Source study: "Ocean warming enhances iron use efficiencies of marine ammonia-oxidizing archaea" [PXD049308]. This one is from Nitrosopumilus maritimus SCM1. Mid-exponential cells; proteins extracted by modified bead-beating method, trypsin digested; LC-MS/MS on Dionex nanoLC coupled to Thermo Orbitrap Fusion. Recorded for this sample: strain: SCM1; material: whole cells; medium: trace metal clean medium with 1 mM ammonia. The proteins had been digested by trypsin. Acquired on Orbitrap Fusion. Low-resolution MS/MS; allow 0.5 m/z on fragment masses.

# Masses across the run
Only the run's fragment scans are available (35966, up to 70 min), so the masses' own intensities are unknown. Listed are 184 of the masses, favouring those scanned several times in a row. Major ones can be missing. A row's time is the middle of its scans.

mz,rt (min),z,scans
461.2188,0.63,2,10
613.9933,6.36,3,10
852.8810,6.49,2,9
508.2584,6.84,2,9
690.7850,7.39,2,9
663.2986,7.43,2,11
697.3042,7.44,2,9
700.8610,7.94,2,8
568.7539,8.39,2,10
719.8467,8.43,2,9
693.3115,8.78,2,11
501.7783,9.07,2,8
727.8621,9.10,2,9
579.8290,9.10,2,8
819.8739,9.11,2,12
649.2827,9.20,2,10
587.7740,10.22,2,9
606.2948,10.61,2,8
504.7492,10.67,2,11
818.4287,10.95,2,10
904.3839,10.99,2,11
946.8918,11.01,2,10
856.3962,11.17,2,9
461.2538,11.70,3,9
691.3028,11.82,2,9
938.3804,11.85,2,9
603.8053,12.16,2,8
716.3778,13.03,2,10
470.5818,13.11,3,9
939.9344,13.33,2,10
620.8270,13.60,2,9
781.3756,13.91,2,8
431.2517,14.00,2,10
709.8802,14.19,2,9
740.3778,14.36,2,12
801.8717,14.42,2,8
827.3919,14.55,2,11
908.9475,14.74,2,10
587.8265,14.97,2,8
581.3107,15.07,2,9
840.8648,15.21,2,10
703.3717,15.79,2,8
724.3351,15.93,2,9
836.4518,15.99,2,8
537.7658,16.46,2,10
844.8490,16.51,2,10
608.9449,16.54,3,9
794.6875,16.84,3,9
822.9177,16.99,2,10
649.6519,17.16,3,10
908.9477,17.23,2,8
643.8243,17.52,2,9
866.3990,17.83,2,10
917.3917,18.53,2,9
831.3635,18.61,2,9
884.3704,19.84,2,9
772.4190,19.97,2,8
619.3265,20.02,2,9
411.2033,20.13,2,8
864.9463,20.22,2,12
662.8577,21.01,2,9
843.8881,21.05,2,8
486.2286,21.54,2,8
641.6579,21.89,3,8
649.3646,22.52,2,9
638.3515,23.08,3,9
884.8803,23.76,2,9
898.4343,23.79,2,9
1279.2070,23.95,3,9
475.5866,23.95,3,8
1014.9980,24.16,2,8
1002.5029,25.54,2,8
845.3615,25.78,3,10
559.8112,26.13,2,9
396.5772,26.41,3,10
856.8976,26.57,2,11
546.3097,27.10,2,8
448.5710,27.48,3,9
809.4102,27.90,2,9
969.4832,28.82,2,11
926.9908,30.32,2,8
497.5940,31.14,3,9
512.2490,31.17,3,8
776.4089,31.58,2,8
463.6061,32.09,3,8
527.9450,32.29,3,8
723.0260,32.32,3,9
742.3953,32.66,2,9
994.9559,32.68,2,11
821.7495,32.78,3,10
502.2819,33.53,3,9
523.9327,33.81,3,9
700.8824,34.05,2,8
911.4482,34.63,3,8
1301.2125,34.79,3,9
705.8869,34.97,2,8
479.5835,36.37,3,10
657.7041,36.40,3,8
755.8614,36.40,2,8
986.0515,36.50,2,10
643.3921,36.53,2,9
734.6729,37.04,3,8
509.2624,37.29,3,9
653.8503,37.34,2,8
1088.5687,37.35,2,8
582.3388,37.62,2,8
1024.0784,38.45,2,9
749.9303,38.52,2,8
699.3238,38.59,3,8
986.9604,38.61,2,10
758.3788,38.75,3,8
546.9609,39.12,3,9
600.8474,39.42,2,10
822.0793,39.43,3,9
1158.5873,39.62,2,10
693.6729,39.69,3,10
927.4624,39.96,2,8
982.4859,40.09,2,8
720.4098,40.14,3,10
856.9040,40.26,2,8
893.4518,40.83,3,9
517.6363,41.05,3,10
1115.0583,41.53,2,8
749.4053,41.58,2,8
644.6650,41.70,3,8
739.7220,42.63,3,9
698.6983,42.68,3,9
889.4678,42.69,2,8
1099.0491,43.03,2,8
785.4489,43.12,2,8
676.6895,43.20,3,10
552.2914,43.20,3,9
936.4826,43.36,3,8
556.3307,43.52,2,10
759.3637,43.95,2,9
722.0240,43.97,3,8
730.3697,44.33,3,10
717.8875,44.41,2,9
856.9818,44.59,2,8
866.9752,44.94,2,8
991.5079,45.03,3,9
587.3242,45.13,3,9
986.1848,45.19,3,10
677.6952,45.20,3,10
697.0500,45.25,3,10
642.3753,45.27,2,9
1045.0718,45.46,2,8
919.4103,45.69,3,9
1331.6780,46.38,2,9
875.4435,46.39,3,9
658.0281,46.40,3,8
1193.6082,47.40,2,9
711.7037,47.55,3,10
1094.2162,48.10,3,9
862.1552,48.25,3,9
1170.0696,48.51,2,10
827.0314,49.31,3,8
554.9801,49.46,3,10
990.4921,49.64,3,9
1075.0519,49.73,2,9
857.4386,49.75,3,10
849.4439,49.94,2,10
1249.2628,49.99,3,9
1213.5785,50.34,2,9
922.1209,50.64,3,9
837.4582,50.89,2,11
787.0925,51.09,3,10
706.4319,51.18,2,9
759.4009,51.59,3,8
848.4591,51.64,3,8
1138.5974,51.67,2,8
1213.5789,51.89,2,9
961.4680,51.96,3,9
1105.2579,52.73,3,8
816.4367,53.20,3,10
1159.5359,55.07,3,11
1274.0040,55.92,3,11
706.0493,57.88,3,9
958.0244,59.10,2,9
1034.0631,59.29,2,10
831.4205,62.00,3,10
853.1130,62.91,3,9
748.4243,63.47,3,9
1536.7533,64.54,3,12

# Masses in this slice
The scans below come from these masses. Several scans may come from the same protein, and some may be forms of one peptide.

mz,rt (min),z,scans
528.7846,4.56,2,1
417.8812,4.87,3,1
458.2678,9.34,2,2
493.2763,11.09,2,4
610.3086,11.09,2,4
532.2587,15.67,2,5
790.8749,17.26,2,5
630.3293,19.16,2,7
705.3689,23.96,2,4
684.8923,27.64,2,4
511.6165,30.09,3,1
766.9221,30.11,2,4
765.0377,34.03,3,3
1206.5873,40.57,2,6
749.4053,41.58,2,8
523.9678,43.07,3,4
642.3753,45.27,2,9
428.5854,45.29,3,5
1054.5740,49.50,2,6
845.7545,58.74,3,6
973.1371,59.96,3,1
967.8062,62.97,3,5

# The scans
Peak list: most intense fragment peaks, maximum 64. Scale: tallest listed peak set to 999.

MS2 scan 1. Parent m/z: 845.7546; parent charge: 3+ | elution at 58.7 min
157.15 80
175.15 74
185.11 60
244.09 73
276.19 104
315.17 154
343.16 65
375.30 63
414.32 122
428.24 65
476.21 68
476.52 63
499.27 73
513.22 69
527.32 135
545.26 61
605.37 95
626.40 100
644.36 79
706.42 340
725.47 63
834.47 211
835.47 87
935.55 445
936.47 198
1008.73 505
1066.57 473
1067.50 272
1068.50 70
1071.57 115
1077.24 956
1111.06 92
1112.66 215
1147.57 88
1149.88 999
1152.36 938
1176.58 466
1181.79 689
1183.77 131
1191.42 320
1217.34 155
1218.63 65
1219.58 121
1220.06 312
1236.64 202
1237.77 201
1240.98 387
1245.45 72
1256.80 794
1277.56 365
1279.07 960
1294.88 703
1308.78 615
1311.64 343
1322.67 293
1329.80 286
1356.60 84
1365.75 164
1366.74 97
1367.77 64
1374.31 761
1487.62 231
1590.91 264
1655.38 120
Fragment assignments:
| m/z | ion |
|---|---|
| 175.15 | y1 |
| 185.11 | b2 |
| 276.19 | y2 |
| 375.30 | y3 |
| 428.24 | b5 |
| 476.21 | y4 |
| 499.27 | a6 |
| 527.32 | b6 |
| 605.37 | y5 |
| 626.40 | b7 |
| 706.42 | y6 |
| 725.47 | b8 |
| 834.47 | y7 |
| 835.47 | y7 isotope |
| 935.55 | y8 |
| 936.47 | y8 isotope |
| 1066.57 | y9 |
| 1067.50 | y9 isotope |
| 1071.57 | b11 |
| 1218.63 | y11-H2O |
| 1219.58 | y11-NH3 |
| 1236.64 | y11 |
| 1356.60 | b14 |
| 1365.75 | y12 |
| 1366.74 | y12 isotope |
Call: AIDGAVVVC[+57.0215]DAVEGIMTQTETVTR
Est. probability: 0.99
Could also be: none found
Source protein: Elongation factor 2 (fusA, A9A4F5)

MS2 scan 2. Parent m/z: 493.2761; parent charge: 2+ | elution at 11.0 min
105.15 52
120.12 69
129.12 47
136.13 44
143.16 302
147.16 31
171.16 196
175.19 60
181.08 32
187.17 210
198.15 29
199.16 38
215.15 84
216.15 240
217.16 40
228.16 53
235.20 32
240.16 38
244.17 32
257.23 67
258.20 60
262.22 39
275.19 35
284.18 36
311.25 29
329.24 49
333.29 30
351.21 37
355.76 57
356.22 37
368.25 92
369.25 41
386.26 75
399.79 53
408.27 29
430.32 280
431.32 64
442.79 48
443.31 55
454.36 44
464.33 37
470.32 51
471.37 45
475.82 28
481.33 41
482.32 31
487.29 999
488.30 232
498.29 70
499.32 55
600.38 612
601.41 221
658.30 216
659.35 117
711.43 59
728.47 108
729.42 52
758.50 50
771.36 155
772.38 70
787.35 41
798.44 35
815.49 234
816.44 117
Fragment assignments:
| m/z | ion |
|---|---|
| 143.16 | a2 |
| 171.16 | b2 |
| 175.19 | y1 |
| 240.16 | b3-H2O |
| 258.20 | b3 |
| 262.22 | y2 |
| 333.29 | y3 |
| 368.25 | b4-H2O |
| 386.26 | b4 |
| 430.32 | y4 |
| 431.32 | y4 isotope |
| 470.32 | y5-NH3 |
| 481.33 | b5-H2O |
| 487.29 | y5 |
| 488.30 | y5 isotope |
| 600.38 | y6 |
| 601.41 | y6 isotope |
| 711.43 | y7-NH3 |
| 728.47 | y7 |
| 729.42 | y7 isotope |
| 798.44 | y8-NH3 |
| 815.49 | y8 |
| 816.44 | y8 isotope |
Call: GLSQLGPASR
Est. probability: 0.99
Could also be: none found
Source protein: Elongation factor 2 (fusA, A9A4F5)

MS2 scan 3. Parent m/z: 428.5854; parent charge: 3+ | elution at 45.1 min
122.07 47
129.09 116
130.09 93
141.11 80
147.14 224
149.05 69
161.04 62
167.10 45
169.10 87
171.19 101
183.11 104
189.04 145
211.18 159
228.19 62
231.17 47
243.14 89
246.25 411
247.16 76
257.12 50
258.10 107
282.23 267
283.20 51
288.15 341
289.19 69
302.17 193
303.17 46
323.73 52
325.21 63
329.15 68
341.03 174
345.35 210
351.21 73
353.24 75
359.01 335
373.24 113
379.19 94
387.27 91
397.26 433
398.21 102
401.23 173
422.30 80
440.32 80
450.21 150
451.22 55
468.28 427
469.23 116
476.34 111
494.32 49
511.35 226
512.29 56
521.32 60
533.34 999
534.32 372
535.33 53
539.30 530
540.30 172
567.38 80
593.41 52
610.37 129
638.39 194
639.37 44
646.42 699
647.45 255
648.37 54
Fragment assignments:
| m/z | ion |
|---|---|
| 129.09 | y1-H2O |
| 141.11 | a2 |
| 147.14 | y1 |
| 169.10 | b2 |
| 228.19 | y2-H2O |
| 246.25 | y2 |
| 282.23 | b3 |
| 323.73 | y6++ |
| 325.21 | a4 |
| 345.35 | y3 |
| 353.24 | b4 |
| 373.24 | y7++ |
| 440.32 | a5 |
| 468.28 | b5 |
| 469.23 | b5 isotope |
| 476.34 | y4 |
| 521.32 | b6-H2O |
| 533.34 | y5 |
| 534.32 | y5 isotope |
| 539.30 | b6 |
| 540.30 | b6 isotope |
| 638.39 | b7 |
| 639.37 | b7 isotope |
| 646.42 | y6 |
| 647.45 | y6 isotope |
Call: APLADAVLGMVVK
Est. probability: 0.99
Could also be: none found
Source protein: Elongation factor 2 (fusA, A9A4F5)

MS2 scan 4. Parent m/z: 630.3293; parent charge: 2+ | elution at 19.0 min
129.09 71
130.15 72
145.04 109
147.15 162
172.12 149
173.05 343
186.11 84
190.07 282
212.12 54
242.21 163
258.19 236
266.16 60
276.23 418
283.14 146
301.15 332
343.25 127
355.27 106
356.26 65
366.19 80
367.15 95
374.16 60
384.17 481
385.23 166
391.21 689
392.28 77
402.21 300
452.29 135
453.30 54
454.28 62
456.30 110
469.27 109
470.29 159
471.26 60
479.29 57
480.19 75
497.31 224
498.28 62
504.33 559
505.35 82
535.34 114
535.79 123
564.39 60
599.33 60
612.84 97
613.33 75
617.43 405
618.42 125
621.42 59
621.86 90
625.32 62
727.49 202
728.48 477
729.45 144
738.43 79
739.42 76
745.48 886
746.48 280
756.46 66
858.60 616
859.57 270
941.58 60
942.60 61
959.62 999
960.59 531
Fragment assignments:
| m/z | ion |
|---|---|
| 129.09 | y1-H2O |
| 130.15 | y1-NH3 |
| 145.04 | a2 |
| 147.15 | y1 |
| 173.05 | b2 |
| 258.19 | y2-H2O |
| 276.23 | y2 |
| 283.14 | b3-H2O |
| 301.15 | b3 |
| 384.17 | b4-H2O |
| 391.21 | y3 |
| 392.28 | y3 isotope |
| 402.21 | b4 |
| 497.31 | b5-H2O |
| 504.33 | y4 |
| 505.35 | y4 isotope |
| 599.33 | y5-H2O |
| 617.43 | y5 |
| 618.42 | y5 isotope |
| 621.42 | precursor-H2O++ |
| 625.32 | b6-H2O |
| 727.49 | y6-H2O |
| 728.48 | y6-NH3 or a7 |
| 738.43 | b7-H2O |
| 745.48 | y6 |
| 746.48 | y6 isotope |
| 756.46 | b7 |
| 858.60 | y7 |
| 859.57 | y7 isotope |
| 941.58 | y8-H2O |
| 942.60 | y8-NH3 |
| 959.62 | y8 |
| 960.59 | y8 isotope |
Call: DGQTIQIIDEK
Est. probability: 0.99
Could also be: none found
Source protein: Elongation factor 2 (fusA, A9A4F5)

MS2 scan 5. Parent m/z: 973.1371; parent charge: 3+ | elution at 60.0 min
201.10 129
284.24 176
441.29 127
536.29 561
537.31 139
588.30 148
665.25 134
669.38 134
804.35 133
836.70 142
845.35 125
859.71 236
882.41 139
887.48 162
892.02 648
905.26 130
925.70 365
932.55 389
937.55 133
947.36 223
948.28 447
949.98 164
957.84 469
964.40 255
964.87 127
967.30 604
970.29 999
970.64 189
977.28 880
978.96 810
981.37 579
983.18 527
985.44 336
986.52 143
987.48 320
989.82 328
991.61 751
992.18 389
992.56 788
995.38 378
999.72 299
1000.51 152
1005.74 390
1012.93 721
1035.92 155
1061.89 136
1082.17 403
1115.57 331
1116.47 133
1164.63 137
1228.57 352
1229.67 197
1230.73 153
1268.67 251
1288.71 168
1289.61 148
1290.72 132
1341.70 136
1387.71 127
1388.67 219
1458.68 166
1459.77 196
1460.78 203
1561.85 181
Fragment assignments:
| m/z | ion |
|---|---|
| 536.29 | y4 |
| 537.31 | y4 isotope |
| 588.30 | b5 |
| 665.25 | y5 |
| 836.70 | b15-H2O++ |
| 845.35 | b15++ |
| 882.41 | y7-NH3 |
| 887.48 | b8 |
| 967.30 | precursor-H2O+++ |
| 1115.57 | y9 |
| 1116.47 | y9 isotope |
| 1228.57 | y10 |
| 1229.67 | y10 isotope |
| 1341.70 | y11 |
Call: M[+15.9949]QAQLAEVVSNFNQLIDTYAEPEYK
Est. probability: 0.90
Could also be: none found
Source protein: Elongation factor 2 (fusA, A9A4F5)

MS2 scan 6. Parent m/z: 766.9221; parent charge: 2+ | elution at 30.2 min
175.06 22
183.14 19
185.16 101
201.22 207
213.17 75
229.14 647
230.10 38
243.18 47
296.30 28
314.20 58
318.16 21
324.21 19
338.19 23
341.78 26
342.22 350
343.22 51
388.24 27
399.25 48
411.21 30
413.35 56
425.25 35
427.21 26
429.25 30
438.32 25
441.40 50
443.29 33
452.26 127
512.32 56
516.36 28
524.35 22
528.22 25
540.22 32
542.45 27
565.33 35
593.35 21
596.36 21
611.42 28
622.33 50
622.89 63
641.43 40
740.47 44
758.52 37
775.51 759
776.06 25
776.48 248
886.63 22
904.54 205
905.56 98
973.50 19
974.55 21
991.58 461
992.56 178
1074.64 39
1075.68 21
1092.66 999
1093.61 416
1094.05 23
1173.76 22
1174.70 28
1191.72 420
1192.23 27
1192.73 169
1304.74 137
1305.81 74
Fragment assignments:
| m/z | ion |
|---|---|
| 175.06 | y1 |
| 201.22 | a2 |
| 229.14 | b2 |
| 314.20 | a3 |
| 324.21 | b3-H2O |
| 338.19 | y2 |
| 342.22 | b3 |
| 388.24 | y6++ |
| 413.35 | a4 |
| 441.40 | b4 |
| 452.26 | y3 |
| 524.35 | b5-H2O |
| 542.45 | b5 |
| 565.33 | y4 |
| 596.36 | y10++ |
| 611.42 | b6-H2O |
| 740.47 | b7-H2O |
| 775.51 | y6 |
| 904.54 | y7 |
| 905.56 | y7 isotope |
| 973.50 | y8-H2O |
| 974.55 | y8-NH3 |
| 991.58 | y8 |
| 992.56 | y8 isotope |
| 1074.64 | y9-H2O |
| 1092.66 | y9 |
| 1093.61 | y9 isotope |
| 1173.76 | y10-H2O |
| 1174.70 | y10-NH3 |
| 1191.72 | y10 |
| 1304.74 | y11 |
| 1305.81 | y11 isotope |
Call: VEIVTSEPLINYR
Est. probability: 0.99
Could also be: none found
Source protein: Elongation factor 2 (fusA, A9A4F5)

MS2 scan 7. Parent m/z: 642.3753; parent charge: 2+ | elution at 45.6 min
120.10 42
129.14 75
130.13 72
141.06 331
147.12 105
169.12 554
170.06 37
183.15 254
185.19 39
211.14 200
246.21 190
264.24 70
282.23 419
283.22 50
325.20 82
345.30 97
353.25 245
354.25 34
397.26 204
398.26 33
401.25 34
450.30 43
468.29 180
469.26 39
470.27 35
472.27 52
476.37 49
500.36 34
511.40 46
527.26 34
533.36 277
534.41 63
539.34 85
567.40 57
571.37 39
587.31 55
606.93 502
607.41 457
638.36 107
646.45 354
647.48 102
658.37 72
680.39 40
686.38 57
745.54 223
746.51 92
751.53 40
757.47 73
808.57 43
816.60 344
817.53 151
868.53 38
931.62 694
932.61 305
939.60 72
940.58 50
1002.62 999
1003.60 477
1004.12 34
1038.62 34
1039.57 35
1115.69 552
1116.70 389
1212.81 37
Same neutral mass as scan 3, in a different charge state and at about the same time. Recurring here: scan 3's b6, b7, y1, y2, y3, y4, y5 and y6.
Fragment assignments:
| m/z | ion |
|---|---|
| 129.14 | y1-H2O |
| 141.06 | a2 |
| 147.12 | y1 |
| 169.12 | b2 |
| 246.21 | y2 |
| 264.24 | b3-H2O |
| 282.23 | b3 |
| 325.20 | a4 |
| 345.30 | y3 |
| 353.25 | b4 |
| 354.25 | b4 isotope |
| 450.30 | b5-H2O |
| 468.29 | b5 |
| 469.26 | b5 isotope |
| 476.37 | y4 |
| 511.40 | a6 |
| 533.36 | y5 |
| 534.41 | y5 isotope |
| 539.34 | b6 |
| 606.93 | y12++ |
| 638.36 | b7 |
| 646.45 | y6 |
| 647.48 | y6 isotope |
| 745.54 | y7 |
| 746.51 | y7 isotope |
| 751.53 | b8 |
| 808.57 | b9 |
| 816.60 | y8 |
| 817.53 | y8 isotope |
| 931.62 | y9 |
| 932.61 | y9 isotope |
| 939.60 | b10 |
| 940.58 | b10 isotope |
| 1002.62 | y10 |
| 1003.60 | y10 isotope |
| 1038.62 | b11 |
| 1115.69 | y11 |
| 1116.70 | y11 isotope |
| 1212.81 | y12 |
Call: APLADAVLGMVVK
Est. probability: 0.99
Could also be: none found
Source protein: Elongation factor 2 (fusA, A9A4F5)

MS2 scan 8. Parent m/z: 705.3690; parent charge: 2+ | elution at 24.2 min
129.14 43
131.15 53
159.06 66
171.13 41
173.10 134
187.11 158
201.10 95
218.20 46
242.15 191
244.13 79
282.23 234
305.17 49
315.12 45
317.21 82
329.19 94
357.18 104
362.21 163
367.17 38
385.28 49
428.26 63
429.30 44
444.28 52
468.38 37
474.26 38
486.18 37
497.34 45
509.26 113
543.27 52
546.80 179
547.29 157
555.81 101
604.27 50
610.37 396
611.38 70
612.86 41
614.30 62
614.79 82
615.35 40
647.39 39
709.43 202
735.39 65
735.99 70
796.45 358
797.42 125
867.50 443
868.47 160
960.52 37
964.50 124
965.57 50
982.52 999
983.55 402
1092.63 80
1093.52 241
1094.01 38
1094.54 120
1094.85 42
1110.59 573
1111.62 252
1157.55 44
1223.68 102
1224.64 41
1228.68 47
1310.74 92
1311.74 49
Fragment assignments:
| m/z | ion |
|---|---|
| 129.14 | y1-H2O |
| 159.06 | a2 |
| 187.11 | b2 |
| 201.10 | y2-NH3 |
| 218.20 | y2 |
| 282.23 | b3-H2O |
| 305.17 | y3 |
| 362.21 | y4 |
| 428.26 | b4 |
| 509.26 | y5 |
| 543.27 | b5 |
| 546.80 | y11-H2O++ |
| 555.81 | y11++ |
| 610.37 | y6 |
| 611.38 | y6 isotope |
| 614.30 | b6 |
| 709.43 | y7 |
| 796.45 | y8 |
| 797.42 | y8 isotope |
| 867.50 | y9 |
| 868.47 | y9 isotope |
| 964.50 | y10-H2O |
| 982.52 | y10 |
| 983.55 | y10 isotope |
| 1092.63 | y11-H2O |
| 1093.52 | y11-NH3 |
| 1110.59 | y11 |
| 1111.62 | y11 isotope |
| 1223.68 | y12 |
| 1224.64 | y12 isotope |
| 1310.74 | y13 |
| 1311.74 | y13 isotope |
Call: VSIQDASVTFGSAK
Est. probability: 0.99
Could also be: none found
Source protein: Elongation factor 2 (fusA, A9A4F5)

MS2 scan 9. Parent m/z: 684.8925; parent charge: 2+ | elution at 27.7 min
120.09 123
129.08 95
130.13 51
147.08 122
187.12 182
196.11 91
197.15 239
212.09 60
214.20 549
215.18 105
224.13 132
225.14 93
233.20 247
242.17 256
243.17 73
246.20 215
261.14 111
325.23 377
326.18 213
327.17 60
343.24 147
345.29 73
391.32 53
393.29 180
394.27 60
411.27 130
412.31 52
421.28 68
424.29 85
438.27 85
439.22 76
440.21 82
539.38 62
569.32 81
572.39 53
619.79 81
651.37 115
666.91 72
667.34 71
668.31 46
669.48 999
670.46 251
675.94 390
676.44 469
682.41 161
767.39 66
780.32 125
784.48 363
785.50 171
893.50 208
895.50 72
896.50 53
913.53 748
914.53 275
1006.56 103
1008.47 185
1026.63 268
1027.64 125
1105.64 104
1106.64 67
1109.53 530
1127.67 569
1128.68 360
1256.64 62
Fragment assignments:
| m/z | ion |
|---|---|
| 129.08 | y1-H2O |
| 147.08 | y1 |
| 214.20 | a2 |
| 224.13 | b2-H2O |
| 242.17 | b2 |
| 246.20 | y2 |
| 325.23 | b3-H2O |
| 343.24 | b3 |
| 345.29 | y3 |
| 438.27 | b4-H2O |
| 572.39 | y5 |
| 669.48 | y6 |
| 670.46 | y6 isotope |
| 675.94 | precursor-H2O++ |
| 682.41 | b6-H2O |
| 767.39 | y7-NH3 |
| 780.32 | b7-NH3 |
| 784.48 | y7 |
| 785.50 | y7 isotope |
| 893.50 | b8-H2O |
| 895.50 | y8-H2O |
| 913.53 | y8 |
| 914.53 | y8 isotope |
| 1006.56 | b9-H2O |
| 1026.63 | y9 |
| 1027.64 | y9 isotope |
| 1105.64 | b10-H2O |
| 1127.67 | y10 |
| 1128.68 | y10 isotope |
Call: QLTIEDPNLVVK
Est. probability: 0.99
Could also be: none found
Source protein: Elongation factor 2 (fusA, A9A4F5)

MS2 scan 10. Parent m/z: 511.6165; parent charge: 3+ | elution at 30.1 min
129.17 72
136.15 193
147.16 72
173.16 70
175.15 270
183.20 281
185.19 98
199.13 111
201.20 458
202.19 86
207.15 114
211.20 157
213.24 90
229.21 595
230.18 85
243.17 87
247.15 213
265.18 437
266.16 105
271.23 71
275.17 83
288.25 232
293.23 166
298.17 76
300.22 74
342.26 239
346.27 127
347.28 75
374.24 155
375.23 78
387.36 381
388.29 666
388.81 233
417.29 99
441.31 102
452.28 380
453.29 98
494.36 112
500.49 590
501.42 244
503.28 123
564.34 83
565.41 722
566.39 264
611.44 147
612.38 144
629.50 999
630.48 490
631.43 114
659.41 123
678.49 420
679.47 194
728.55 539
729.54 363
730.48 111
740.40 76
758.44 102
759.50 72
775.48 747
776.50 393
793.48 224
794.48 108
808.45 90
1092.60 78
The same neutral mass as scan 6, in a different charge state and at about the same time. The peaks in common include scan 6's b3, b4, y1, y3, y4, y6, y6++ and y9.
Fragment assignments:
| m/z | ion |
|---|---|
| 136.15 | Imm-Y |
| 175.15 | y1 |
| 201.20 | a2 |
| 211.20 | b2-H2O |
| 229.21 | b2 |
| 342.26 | b3 |
| 388.29 | y6++ |
| 441.31 | b4 |
| 452.28 | y3 |
| 453.29 | y3 isotope |
| 565.41 | y4 |
| 566.39 | y4 isotope |
| 611.44 | b6-H2O |
| 629.50 | b6 |
| 630.48 | b6 isotope |
| 678.49 | y5 |
| 679.47 | y5 isotope |
| 740.40 | b7-H2O |
| 758.44 | b7 |
| 775.48 | y6 |
| 776.50 | y6 isotope |
| 1092.60 | y9 |
Call: VEIVTSEPLINYR
Est. probability: 0.99
Could also be: none found
Source protein: Elongation factor 2 (fusA, A9A4F5)

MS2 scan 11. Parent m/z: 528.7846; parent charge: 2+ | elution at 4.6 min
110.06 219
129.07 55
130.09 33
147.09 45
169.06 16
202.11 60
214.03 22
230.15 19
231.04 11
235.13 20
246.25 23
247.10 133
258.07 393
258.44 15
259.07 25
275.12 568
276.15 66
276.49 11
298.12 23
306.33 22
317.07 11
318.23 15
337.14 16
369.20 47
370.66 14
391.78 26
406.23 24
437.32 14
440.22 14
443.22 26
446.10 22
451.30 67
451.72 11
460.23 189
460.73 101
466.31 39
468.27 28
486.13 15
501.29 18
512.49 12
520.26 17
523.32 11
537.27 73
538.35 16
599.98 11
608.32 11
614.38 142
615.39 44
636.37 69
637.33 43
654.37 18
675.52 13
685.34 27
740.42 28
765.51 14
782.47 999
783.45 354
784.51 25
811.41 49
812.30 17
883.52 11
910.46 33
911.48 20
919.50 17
Fragment assignments:
| m/z | ion |
|---|---|
| 129.07 | y1-H2O |
| 147.09 | y1 |
| 246.25 | y2 |
| 247.10 | a2 |
| 275.12 | b2 |
| 391.78 | y8++ |
| 443.22 | b4 |
| 460.23 | y9++ |
| 614.38 | y6 |
| 615.39 | y6 isotope |
| 685.34 | y7 |
| 740.42 | b7 |
| 782.47 | y8 |
| 783.45 | y8 isotope |
| 811.41 | b8 |
| 812.30 | b8 isotope |
| 910.46 | b9 |
| 911.48 | b9 isotope |
Call: HHPAPAEAVK
Est. probability: 0.99
Could also be: none found
Source protein: Elongation factor 2 (fusA, A9A4F5)

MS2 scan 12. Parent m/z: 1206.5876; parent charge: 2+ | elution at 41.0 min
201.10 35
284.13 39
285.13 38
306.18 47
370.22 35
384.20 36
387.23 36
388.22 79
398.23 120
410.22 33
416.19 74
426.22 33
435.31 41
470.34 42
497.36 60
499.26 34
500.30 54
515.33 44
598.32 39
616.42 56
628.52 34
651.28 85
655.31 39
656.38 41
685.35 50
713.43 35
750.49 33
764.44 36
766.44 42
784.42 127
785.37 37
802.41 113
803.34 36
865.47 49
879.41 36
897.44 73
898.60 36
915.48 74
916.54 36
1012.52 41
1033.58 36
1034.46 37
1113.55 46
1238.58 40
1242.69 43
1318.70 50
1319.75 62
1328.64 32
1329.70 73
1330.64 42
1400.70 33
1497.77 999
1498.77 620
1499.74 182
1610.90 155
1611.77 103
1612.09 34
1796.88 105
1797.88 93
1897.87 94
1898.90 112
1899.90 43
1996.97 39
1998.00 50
Fragment assignments:
| m/z | ion |
|---|---|
| 306.18 | y2 |
| 388.22 | a5 |
| 398.23 | b5-H2O |
| 416.19 | b5 |
| 435.31 | y3 |
| 497.36 | b6-H2O |
| 515.33 | b6 |
| 598.32 | b7-H2O |
| 616.42 | b7 |
| 651.28 | y5 |
| 655.31 | b8-H2O |
| 764.44 | y6 |
| 784.42 | b9-H2O |
| 802.41 | b9 |
| 803.34 | b9 isotope |
| 865.47 | y7 |
| 897.44 | b10-H2O |
| 898.60 | b10-H2O isotope |
| 915.48 | b10 |
| 916.54 | b10 isotope |
| 1113.55 | y9 |
| 1242.69 | y10 |
| 1329.70 | y11 |
| 1330.64 | y11 isotope |
| 1497.77 | y13 |
| 1498.77 | y13 isotope |
| 1610.90 | y14 |
| 1611.77 | y14 isotope |
| 1796.88 | y16 |
| 1797.88 | y16 isotope |
| 1897.87 | y17 |
| 1898.90 | y17 isotope |
| 1996.97 | y18 |
| 1998.00 | y18 isotope |
Call: GASSIVTGEIPASETFTLSEEMR
Est. probability: 0.99
Could also be: none found
Source protein: Elongation factor 2 (fusA, A9A4F5)

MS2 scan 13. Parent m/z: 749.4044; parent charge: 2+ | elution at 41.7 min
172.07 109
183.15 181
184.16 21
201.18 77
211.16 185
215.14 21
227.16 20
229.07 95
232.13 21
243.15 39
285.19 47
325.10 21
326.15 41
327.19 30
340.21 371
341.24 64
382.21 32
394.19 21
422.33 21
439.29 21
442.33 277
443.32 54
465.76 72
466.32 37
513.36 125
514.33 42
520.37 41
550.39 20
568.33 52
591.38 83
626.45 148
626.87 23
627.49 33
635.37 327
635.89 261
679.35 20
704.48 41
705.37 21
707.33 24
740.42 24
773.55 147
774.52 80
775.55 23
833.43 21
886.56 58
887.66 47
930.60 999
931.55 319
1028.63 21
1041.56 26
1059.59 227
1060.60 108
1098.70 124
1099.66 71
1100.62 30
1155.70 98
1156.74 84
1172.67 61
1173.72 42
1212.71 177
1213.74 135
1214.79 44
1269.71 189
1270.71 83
Fragment assignments:
| m/z | ion |
|---|---|
| 201.18 | a2 |
| 211.16 | b2-H2O |
| 229.07 | b2 |
| 326.15 | b3 |
| 439.29 | b4 |
| 465.76 | y8++ |
| 520.37 | y4 |
| 550.39 | b5-H2O |
| 568.33 | b5 |
| 591.38 | y5 |
| 626.45 | y11-H2O++ |
| 635.37 | y11++ |
| 704.48 | y6 |
| 705.37 | y6 isotope |
| 740.42 | precursor-H2O++ |
| 833.43 | y7 |
| 930.60 | y8 |
| 931.55 | y8 isotope |
| 1041.56 | y9-H2O |
| 1059.59 | y9 |
| 1060.60 | y9 isotope |
| 1155.70 | y10-NH3 |
| 1156.74 | y10-NH3 isotope |
| 1172.67 | y10 |
| 1173.72 | y10 isotope |
| 1269.71 | y11 |
| 1270.71 | y11 isotope |
Call: VEPLEPEIATMLR
Est. probability: 0.99
Could also be: none found
Source protein: Elongation factor 2 (fusA, A9A4F5)

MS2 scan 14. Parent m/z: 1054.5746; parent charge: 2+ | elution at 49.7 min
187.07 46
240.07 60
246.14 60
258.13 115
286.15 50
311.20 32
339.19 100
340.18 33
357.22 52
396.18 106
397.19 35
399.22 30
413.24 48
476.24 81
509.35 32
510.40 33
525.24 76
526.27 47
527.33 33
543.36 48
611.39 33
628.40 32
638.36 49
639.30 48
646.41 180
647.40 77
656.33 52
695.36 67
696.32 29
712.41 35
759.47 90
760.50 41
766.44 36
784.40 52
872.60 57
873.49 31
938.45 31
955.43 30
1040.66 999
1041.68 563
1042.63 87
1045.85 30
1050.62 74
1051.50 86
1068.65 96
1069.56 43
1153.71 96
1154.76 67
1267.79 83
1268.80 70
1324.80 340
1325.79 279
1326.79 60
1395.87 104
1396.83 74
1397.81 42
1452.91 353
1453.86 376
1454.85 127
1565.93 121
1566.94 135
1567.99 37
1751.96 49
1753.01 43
Fragment assignments:
| m/z | ion |
|---|---|
| 240.07 | b2-H2O |
| 246.14 | y2 |
| 258.13 | b2 |
| 339.19 | b3-H2O |
| 396.18 | b4-H2O |
| 476.24 | y4 |
| 525.24 | b5-H2O |
| 543.36 | b5 |
| 638.36 | b6-H2O |
| 646.41 | y6 |
| 647.40 | y6 isotope |
| 656.33 | b6 |
| 695.36 | b7-H2O |
| 759.47 | y7 |
| 760.50 | y7 isotope |
| 766.44 | b8-H2O |
| 784.40 | b8 |
| 872.60 | y8 |
| 873.49 | y8 isotope |
| 938.45 | b10-NH3 |
| 955.43 | b10 |
| 1040.66 | y10 |
| 1041.68 | y10 isotope |
| 1045.85 | precursor-H2O++ |
| 1050.62 | b11-H2O |
| 1051.50 | b11-NH3 |
| 1068.65 | b11 |
| 1069.56 | b11 isotope |
| 1153.71 | y11 |
| 1154.76 | y11 isotope |
| 1267.79 | y12 |
| 1268.80 | y12 isotope |
| 1324.80 | y13 |
| 1325.79 | y13 isotope |
| 1395.87 | y14 |
| 1396.83 | y14 isotope |
| 1452.91 | y15 |
| 1453.86 | y15 isotope |
| 1565.93 | y16 |
| 1566.94 | y16 isotope |
| 1751.96 | y18 |
| 1753.01 | y18 isotope |
Call: EQVGELGAGNIPALLGLTEAR
Est. probability: 0.99
Could also be: none found
Source protein: Elongation factor 2 (fusA, A9A4F5)

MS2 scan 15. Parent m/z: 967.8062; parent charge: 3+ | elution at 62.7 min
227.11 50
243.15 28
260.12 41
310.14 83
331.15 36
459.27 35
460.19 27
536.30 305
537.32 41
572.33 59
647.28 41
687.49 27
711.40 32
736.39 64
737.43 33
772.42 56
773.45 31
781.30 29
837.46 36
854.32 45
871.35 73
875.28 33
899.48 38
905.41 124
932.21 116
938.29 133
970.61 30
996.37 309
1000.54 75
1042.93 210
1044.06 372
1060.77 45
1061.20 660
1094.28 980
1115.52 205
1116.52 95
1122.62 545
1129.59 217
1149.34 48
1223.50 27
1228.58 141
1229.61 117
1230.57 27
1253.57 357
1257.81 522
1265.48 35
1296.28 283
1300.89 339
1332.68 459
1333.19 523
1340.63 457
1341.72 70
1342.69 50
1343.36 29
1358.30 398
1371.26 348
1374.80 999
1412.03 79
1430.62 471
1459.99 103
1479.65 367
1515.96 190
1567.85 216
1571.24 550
Relative to scan 5, this peptide measures about 15.99 Da lighter. Recurring here: that scan's y4, y9 and y10. Moved by the same mass, divided by the ion's charge: scan 5's b5 to 572.33, b8 to 871.35, b15++ to 837.46.
Fragment assignments:
| m/z | ion |
|---|---|
| 243.15 | b2-NH3 |
| 260.12 | b2 |
| 310.14 | y2 |
| 331.15 | b3 |
| 459.27 | b4 |
| 536.30 | y4 |
| 537.32 | y4 isotope |
| 572.33 | b5 |
| 647.28 | y5-H2O |
| 736.39 | y6 |
| 737.43 | y6 isotope |
| 772.42 | b7 |
| 773.45 | b7 isotope |
| 837.46 | b15++ |
| 871.35 | b8 |
| 899.48 | y7 |
| 970.61 | b9 |
| 1000.54 | y8 |
| 1115.52 | y9 |
| 1116.52 | y9 isotope |
| 1228.58 | y10 |
| 1229.61 | y10 isotope |
Call: MQAQLAEVVSNFNQLIDTYAEPEYK
Est. probability: 0.90
Could also be: none found
Source protein: Elongation factor 2 (fusA, A9A4F5)

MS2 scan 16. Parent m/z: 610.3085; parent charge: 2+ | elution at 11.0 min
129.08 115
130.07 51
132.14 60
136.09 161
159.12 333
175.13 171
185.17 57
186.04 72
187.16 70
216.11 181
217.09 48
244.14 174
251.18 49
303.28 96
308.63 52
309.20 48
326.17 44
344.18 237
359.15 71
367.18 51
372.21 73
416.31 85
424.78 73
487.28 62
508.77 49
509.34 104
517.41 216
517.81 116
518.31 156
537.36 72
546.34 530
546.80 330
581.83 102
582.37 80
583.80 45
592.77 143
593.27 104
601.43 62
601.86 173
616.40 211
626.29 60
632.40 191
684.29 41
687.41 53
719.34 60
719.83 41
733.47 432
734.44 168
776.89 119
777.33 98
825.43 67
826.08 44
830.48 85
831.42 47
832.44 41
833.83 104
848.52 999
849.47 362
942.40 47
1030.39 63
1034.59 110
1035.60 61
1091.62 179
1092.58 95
Fragment assignments:
| m/z | ion |
|---|---|
| 129.08 | b2 |
| 159.12 | Imm-W |
| 175.13 | y1 |
| 186.04 | b3 |
| 303.28 | y2 |
| 344.18 | a4 |
| 367.18 | y6++ |
| 372.21 | b4 |
| 416.31 | y3 |
| 424.78 | y7++ |
| 487.28 | b5 |
| 517.41 | y4 |
| 517.81 | y8++ |
| 537.36 | y9-H2O++ |
| 546.34 | y9++ |
| 581.83 | y10++ |
| 601.43 | precursor-H2O++ |
| 632.40 | y5 |
| 733.47 | y6 |
| 734.44 | y6 isotope |
| 830.48 | y7-H2O |
| 848.52 | y7 |
| 849.47 | y7 isotope |
| 1034.59 | y8 |
| 1035.60 | y8 isotope |
| 1091.62 | y9 |
| 1092.58 | y9 isotope |
Call: GAGWDTDTIKR
Est. probability: 0.99
Could also be: none found
Source protein: Elongation factor 2 (fusA, A9A4F5)

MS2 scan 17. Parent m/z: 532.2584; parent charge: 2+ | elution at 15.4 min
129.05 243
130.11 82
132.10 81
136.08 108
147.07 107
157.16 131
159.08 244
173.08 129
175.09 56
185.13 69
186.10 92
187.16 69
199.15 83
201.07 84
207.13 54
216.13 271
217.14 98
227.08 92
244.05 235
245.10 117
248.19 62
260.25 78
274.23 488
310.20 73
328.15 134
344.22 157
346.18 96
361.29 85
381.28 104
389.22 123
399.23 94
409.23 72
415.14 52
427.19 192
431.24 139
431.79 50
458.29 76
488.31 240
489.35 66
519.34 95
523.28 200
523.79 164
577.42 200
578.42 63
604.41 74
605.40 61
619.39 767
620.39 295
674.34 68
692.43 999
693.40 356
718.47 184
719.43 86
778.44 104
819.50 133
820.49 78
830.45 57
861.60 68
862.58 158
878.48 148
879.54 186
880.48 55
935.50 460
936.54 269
Relative to scan 16, the neutral mass is about 156.10 Da lighter. Shared peaks include scan 16's b2 and b3. Moved by the same mass: that scan's y2 to 147.07 (y1 here), y3 to 260.25 (y2 here), y4 to 361.29 (y3 here), y6 to 577.42 (y5 here), y7 to 692.43 (y6 here).
Fragment assignments:
| m/z | ion |
|---|---|
| 129.05 | b2 |
| 147.07 | y1 |
| 159.08 | Imm-W |
| 186.10 | b3 |
| 260.25 | y2 |
| 344.22 | a4 |
| 361.29 | y3 |
| 458.29 | y4-H2O |
| 523.28 | precursor-H2O++ |
| 577.42 | y5 |
| 578.42 | y5 isotope |
| 674.34 | y6-H2O |
| 692.43 | y6 |
| 693.40 | y6 isotope |
| 878.48 | y7 |
| 935.50 | y8 |
| 936.54 | y8 isotope |
Call: GAGWDTDTIK
Est. probability: 0.95
Could also be: none found
Source protein: Elongation factor 2 (fusA, A9A4F5)

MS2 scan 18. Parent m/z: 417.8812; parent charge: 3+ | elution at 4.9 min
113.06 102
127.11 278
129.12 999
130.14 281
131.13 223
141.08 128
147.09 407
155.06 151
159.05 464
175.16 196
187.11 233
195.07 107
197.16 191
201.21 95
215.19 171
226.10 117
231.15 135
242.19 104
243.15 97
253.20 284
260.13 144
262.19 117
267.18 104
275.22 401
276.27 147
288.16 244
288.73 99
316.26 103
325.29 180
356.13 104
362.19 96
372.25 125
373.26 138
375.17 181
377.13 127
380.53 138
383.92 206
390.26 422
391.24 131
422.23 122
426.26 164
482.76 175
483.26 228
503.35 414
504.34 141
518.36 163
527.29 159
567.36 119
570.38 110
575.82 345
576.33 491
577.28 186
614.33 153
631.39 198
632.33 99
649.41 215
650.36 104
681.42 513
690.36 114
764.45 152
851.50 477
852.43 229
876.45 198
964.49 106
Fragment assignments:
| m/z | ion |
|---|---|
| 129.12 | y1-H2O |
| 141.08 | b2-H2O |
| 147.09 | y1 |
| 159.05 | b2 |
| 260.13 | a3 |
| 275.22 | y2 |
| 288.16 | b3 |
| 325.29 | y5++ |
| 372.25 | y3-H2O |
| 373.26 | y3-NH3 or a4 |
| 390.26 | y3 |
| 391.24 | y3 isotope |
| 426.26 | y7++ |
| 482.76 | y8++ |
| 518.36 | y4 |
| 575.82 | y10++ |
| 649.41 | y5 |
| 650.36 | y5 isotope |
| 764.45 | y6 |
| 851.50 | y7 |
| 852.43 | y7 isotope |
| 964.49 | y8 |
Call: TGEISDMKDKK
Est. probability: 0.99
Could also be: none found
Source protein: Elongation factor 2 (fusA, A9A4F5)

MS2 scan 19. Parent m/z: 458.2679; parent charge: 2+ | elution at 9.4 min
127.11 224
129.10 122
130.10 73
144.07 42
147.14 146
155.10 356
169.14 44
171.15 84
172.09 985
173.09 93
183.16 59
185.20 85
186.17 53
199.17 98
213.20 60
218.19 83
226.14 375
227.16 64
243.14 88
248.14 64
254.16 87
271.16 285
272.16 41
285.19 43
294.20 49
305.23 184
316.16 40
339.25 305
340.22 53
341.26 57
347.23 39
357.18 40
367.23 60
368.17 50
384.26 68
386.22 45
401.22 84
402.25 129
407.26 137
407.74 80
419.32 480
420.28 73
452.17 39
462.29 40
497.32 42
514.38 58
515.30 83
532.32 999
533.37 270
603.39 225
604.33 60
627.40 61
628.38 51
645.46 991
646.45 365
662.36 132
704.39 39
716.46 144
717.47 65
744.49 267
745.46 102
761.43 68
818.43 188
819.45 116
Fragment assignments:
| m/z | ion |
|---|---|
| 129.10 | y1-H2O |
| 144.07 | a2 |
| 147.14 | y1 |
| 155.10 | b2-NH3 |
| 172.09 | b2 |
| 243.14 | a3 |
| 248.14 | y2 |
| 254.16 | b3-NH3 |
| 271.16 | b3 |
| 305.23 | y3 |
| 367.23 | b4-NH3 |
| 384.26 | b4 |
| 401.22 | y4-H2O |
| 402.25 | y4-NH3 |
| 419.32 | y4 |
| 420.28 | y4 isotope |
| 497.32 | b5 |
| 514.38 | y5-H2O |
| 515.30 | y5-NH3 |
| 532.32 | y5 |
| 533.37 | y5 isotope |
| 627.40 | y6-H2O |
| 645.46 | y6 |
| 646.45 | y6 isotope |
| 744.49 | y7 |
| 745.46 | y7 isotope |
Call: GNVLINGTK
Est. probability: 0.99
Could also be: none found
Source protein: Elongation factor 2 (fusA, A9A4F5)

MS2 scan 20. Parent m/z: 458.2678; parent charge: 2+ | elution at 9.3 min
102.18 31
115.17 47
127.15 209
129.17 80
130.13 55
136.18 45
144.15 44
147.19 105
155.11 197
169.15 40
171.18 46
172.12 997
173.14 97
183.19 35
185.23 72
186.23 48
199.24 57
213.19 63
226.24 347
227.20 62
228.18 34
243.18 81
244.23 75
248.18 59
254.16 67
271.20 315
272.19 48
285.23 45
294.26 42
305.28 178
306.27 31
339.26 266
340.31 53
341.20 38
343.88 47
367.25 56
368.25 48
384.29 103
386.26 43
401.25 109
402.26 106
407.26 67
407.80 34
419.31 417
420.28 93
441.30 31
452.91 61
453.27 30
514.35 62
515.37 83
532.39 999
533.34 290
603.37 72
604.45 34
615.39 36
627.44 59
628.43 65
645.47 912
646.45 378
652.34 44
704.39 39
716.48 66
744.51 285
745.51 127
Same precursor as scan 19 and at about the same time. Recurring here: that scan's b4, y1, y2, y3, y4, y5, y6 and y7.
Fragment assignments:
| m/z | ion |
|---|---|
| 129.17 | y1-H2O |
| 144.15 | a2 |
| 147.19 | y1 |
| 155.11 | b2-NH3 |
| 172.12 | b2 |
| 243.18 | a3 |
| 248.18 | y2 |
| 254.16 | b3-NH3 |
| 271.20 | b3 |
| 305.28 | y3 |
| 367.25 | b4-NH3 |
| 384.29 | b4 |
| 401.25 | y4-H2O |
| 419.31 | y4 |
| 420.28 | y4 isotope |
| 514.35 | y5-H2O |
| 515.37 | y5-NH3 |
| 532.39 | y5 |
| 533.34 | y5 isotope |
| 627.44 | y6-H2O |
| 628.43 | y6-NH3 |
| 645.47 | y6 |
| 646.45 | y6 isotope |
| 744.51 | y7 |
| 745.51 | y7 isotope |
Call: GNVLINGTK
Est. probability: 0.99
Could also be: none found
Source protein: Elongation factor 2 (fusA, A9A4F5)

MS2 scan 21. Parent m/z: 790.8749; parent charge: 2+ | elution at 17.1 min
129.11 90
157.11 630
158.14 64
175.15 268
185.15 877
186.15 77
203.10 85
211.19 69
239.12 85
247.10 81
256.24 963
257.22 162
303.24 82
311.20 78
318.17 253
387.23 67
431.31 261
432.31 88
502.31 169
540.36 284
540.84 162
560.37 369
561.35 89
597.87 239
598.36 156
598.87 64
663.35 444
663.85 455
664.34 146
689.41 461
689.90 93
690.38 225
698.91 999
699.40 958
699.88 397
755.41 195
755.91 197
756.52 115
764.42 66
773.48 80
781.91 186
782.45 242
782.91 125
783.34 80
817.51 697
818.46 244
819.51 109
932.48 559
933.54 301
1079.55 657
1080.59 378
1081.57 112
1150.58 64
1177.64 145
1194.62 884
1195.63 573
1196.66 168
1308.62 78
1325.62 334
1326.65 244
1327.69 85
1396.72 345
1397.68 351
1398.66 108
Fragment assignments:
| m/z | ion |
|---|---|
| 157.11 | a2 or y1-H2O |
| 175.15 | y1 |
| 185.15 | b2 |
| 256.24 | b3 |
| 303.24 | y2 |
| 387.23 | b4 |
| 431.31 | y3 |
| 432.31 | y3 isotope |
| 502.31 | b5 |
| 540.36 | y8++ |
| 560.37 | y4 |
| 561.35 | y4 isotope |
| 597.87 | y9++ |
| 663.35 | y10++ |
| 689.41 | y5 |
| 689.90 | y11-H2O++ |
| 698.91 | y11++ |
| 755.41 | y12++ |
| 764.42 | b7 |
| 781.91 | precursor-H2O++ |
| 817.51 | y6 |
| 818.46 | y6 isotope |
| 932.48 | y7 |
| 933.54 | y7 isotope |
| 1079.55 | y8 |
| 1080.59 | y8 isotope |
| 1150.58 | b10 |
| 1177.64 | y9-NH3 |
| 1194.62 | y9 |
| 1195.63 | y9 isotope |
| 1308.62 | y10-NH3 |
| 1325.62 | y10 |
| 1326.65 | y10 isotope |
| 1396.72 | y11 |
| 1397.68 | y11 isotope |
Call: ALAMDFDKEEQQR
Est. probability: 0.99
Could also be: none found
Source protein: Elongation factor 2 (fusA, A9A4F5)

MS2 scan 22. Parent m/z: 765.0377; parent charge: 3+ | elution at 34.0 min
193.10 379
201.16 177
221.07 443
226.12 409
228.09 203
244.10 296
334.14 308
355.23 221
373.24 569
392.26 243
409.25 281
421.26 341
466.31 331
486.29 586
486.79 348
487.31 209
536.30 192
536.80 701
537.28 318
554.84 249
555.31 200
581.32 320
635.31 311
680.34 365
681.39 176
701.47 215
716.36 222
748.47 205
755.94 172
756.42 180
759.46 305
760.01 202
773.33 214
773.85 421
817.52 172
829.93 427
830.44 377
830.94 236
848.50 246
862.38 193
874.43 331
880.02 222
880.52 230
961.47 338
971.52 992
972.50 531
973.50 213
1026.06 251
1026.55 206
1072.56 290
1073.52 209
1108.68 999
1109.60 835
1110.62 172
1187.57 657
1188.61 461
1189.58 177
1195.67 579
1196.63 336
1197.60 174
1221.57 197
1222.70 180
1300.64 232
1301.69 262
Fragment assignments:
| m/z | ion |
|---|---|
| 226.12 | b2-H2O |
| 244.10 | b2 |
| 355.23 | b3-H2O |
| 373.24 | b3 |
| 409.25 | y7++ |
| 466.31 | y4 |
| 486.29 | y9++ |
| 536.30 | b4 |
| 536.80 | y10++ |
| 581.32 | y5 |
| 635.31 | b5 |
| 680.34 | y6 |
| 681.39 | y6 isotope |
| 716.36 | y13++ |
| 748.47 | b6 |
| 759.46 | precursor-H2O+++ |
| 773.85 | y14++ |
| 817.52 | y7 |
| 829.93 | y15++ |
| 862.38 | b7 |
| 874.43 | y8 |
| 971.52 | y9 |
| 972.50 | y9 isotope |
| 1072.56 | y10 |
| 1073.52 | y10 isotope |
| 1187.57 | y11 |
| 1188.61 | y11 isotope |
| 1221.57 | b10 |
| 1222.70 | b10 isotope |
| 1300.64 | y12 |
Call: DKEYVINMIDTPGHVDFSGR
Est. probability: 0.99
Could also be: none found
Source protein: Elongation factor 2 (fusA, A9A4F5)

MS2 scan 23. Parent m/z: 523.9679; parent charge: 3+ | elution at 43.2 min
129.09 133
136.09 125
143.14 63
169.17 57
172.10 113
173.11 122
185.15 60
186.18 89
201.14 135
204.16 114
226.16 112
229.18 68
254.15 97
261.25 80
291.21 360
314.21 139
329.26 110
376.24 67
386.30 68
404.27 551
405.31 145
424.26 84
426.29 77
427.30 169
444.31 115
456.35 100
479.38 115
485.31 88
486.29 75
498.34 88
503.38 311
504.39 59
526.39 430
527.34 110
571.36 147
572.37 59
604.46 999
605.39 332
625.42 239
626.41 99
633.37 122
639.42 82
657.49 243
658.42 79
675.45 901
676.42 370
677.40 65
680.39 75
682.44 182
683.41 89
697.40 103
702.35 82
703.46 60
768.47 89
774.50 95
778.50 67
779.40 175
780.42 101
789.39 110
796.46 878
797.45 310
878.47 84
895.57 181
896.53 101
Fragment assignments:
| m/z | ion |
|---|---|
| 169.17 | a2 |
| 186.18 | y2-H2O |
| 204.16 | y2 |
| 291.21 | y3 |
| 386.30 | y4-H2O |
| 404.27 | y4 |
| 405.31 | y4 isotope |
| 498.34 | a5 |
| 503.38 | y5 |
| 504.39 | y5 isotope |
| 526.39 | b5 |
| 527.34 | b5 isotope |
| 604.46 | y6 |
| 605.39 | y6 isotope |
| 625.42 | b6 |
| 626.41 | b6 isotope |
| 657.49 | y7-H2O |
| 675.45 | y7 |
| 676.42 | y7 isotope |
| 682.44 | b7 |
| 683.41 | b7 isotope |
| 774.50 | y8 |
| 778.50 | b8-H2O |
| 796.46 | b8 |
| 797.45 | b8 isotope |
| 895.57 | b9 |
| 896.53 | b9 isotope |
Call: VPTDLVGNVATVLSGK
Est. probability: 0.98
Could also be: none found
Source protein: Elongation factor 2 (fusA, A9A4F5)

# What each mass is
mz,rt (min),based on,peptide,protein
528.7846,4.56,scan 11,HHPAPAEAVK,fusA
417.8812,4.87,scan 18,TGEISDMKDKK,fusA
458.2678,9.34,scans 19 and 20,GNVLINGTK,fusA
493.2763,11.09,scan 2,GLSQLGPASR,fusA
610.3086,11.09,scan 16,GAGWDTDTIKR,fusA
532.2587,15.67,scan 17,GAGWDTDTIK,fusA
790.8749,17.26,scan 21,ALAMDFDKEEQQR,fusA
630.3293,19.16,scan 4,DGQTIQIIDEK,fusA
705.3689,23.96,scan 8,VSIQDASVTFGSAK,fusA
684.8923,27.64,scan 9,QLTIEDPNLVVK,fusA
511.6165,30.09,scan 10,VEIVTSEPLINYR,fusA
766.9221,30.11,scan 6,VEIVTSEPLINYR,fusA
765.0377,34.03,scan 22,DKEYVINMIDTPGHVDFSGR,fusA
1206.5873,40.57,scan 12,GASSIVTGEIPASETFTLSEEMR,fusA
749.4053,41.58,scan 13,VEPLEPEIATMLR,fusA
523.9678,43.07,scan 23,VPTDLVGNVATVLSGK,fusA
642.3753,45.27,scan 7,APLADAVLGMVVK,fusA
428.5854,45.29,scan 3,APLADAVLGMVVK,fusA
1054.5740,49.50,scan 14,EQVGELGAGNIPALLGLTEAR,fusA
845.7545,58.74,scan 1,AIDGAVVVC[+57.0215]DAVEGIMTQTETVTR,fusA
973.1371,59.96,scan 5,M[+15.9949]QAQLAEVVSNFNQLIDTYAEPEYK,fusA
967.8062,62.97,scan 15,MQAQLAEVVSNFNQLIDTYAEPEYK,fusA

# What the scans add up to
- Scans 1, 2, 3, 4, 5, 6, 7, 8, 9, 10, 11, 12, 13, 14, 15, 16, 17, 18, 19, 20, 21, 22 and 23: 19 peptides of Elongation factor 2 (fusA, A9A4F5). These scans cover residues 55-67, 84-103, 110-133, 163-187, 192-205, 241-263, 319-329, 346-366, 412-423, 453-465, 490-513, 521-531, 539-547, 597-606, 631-646 and 657-679 of its 730 residues.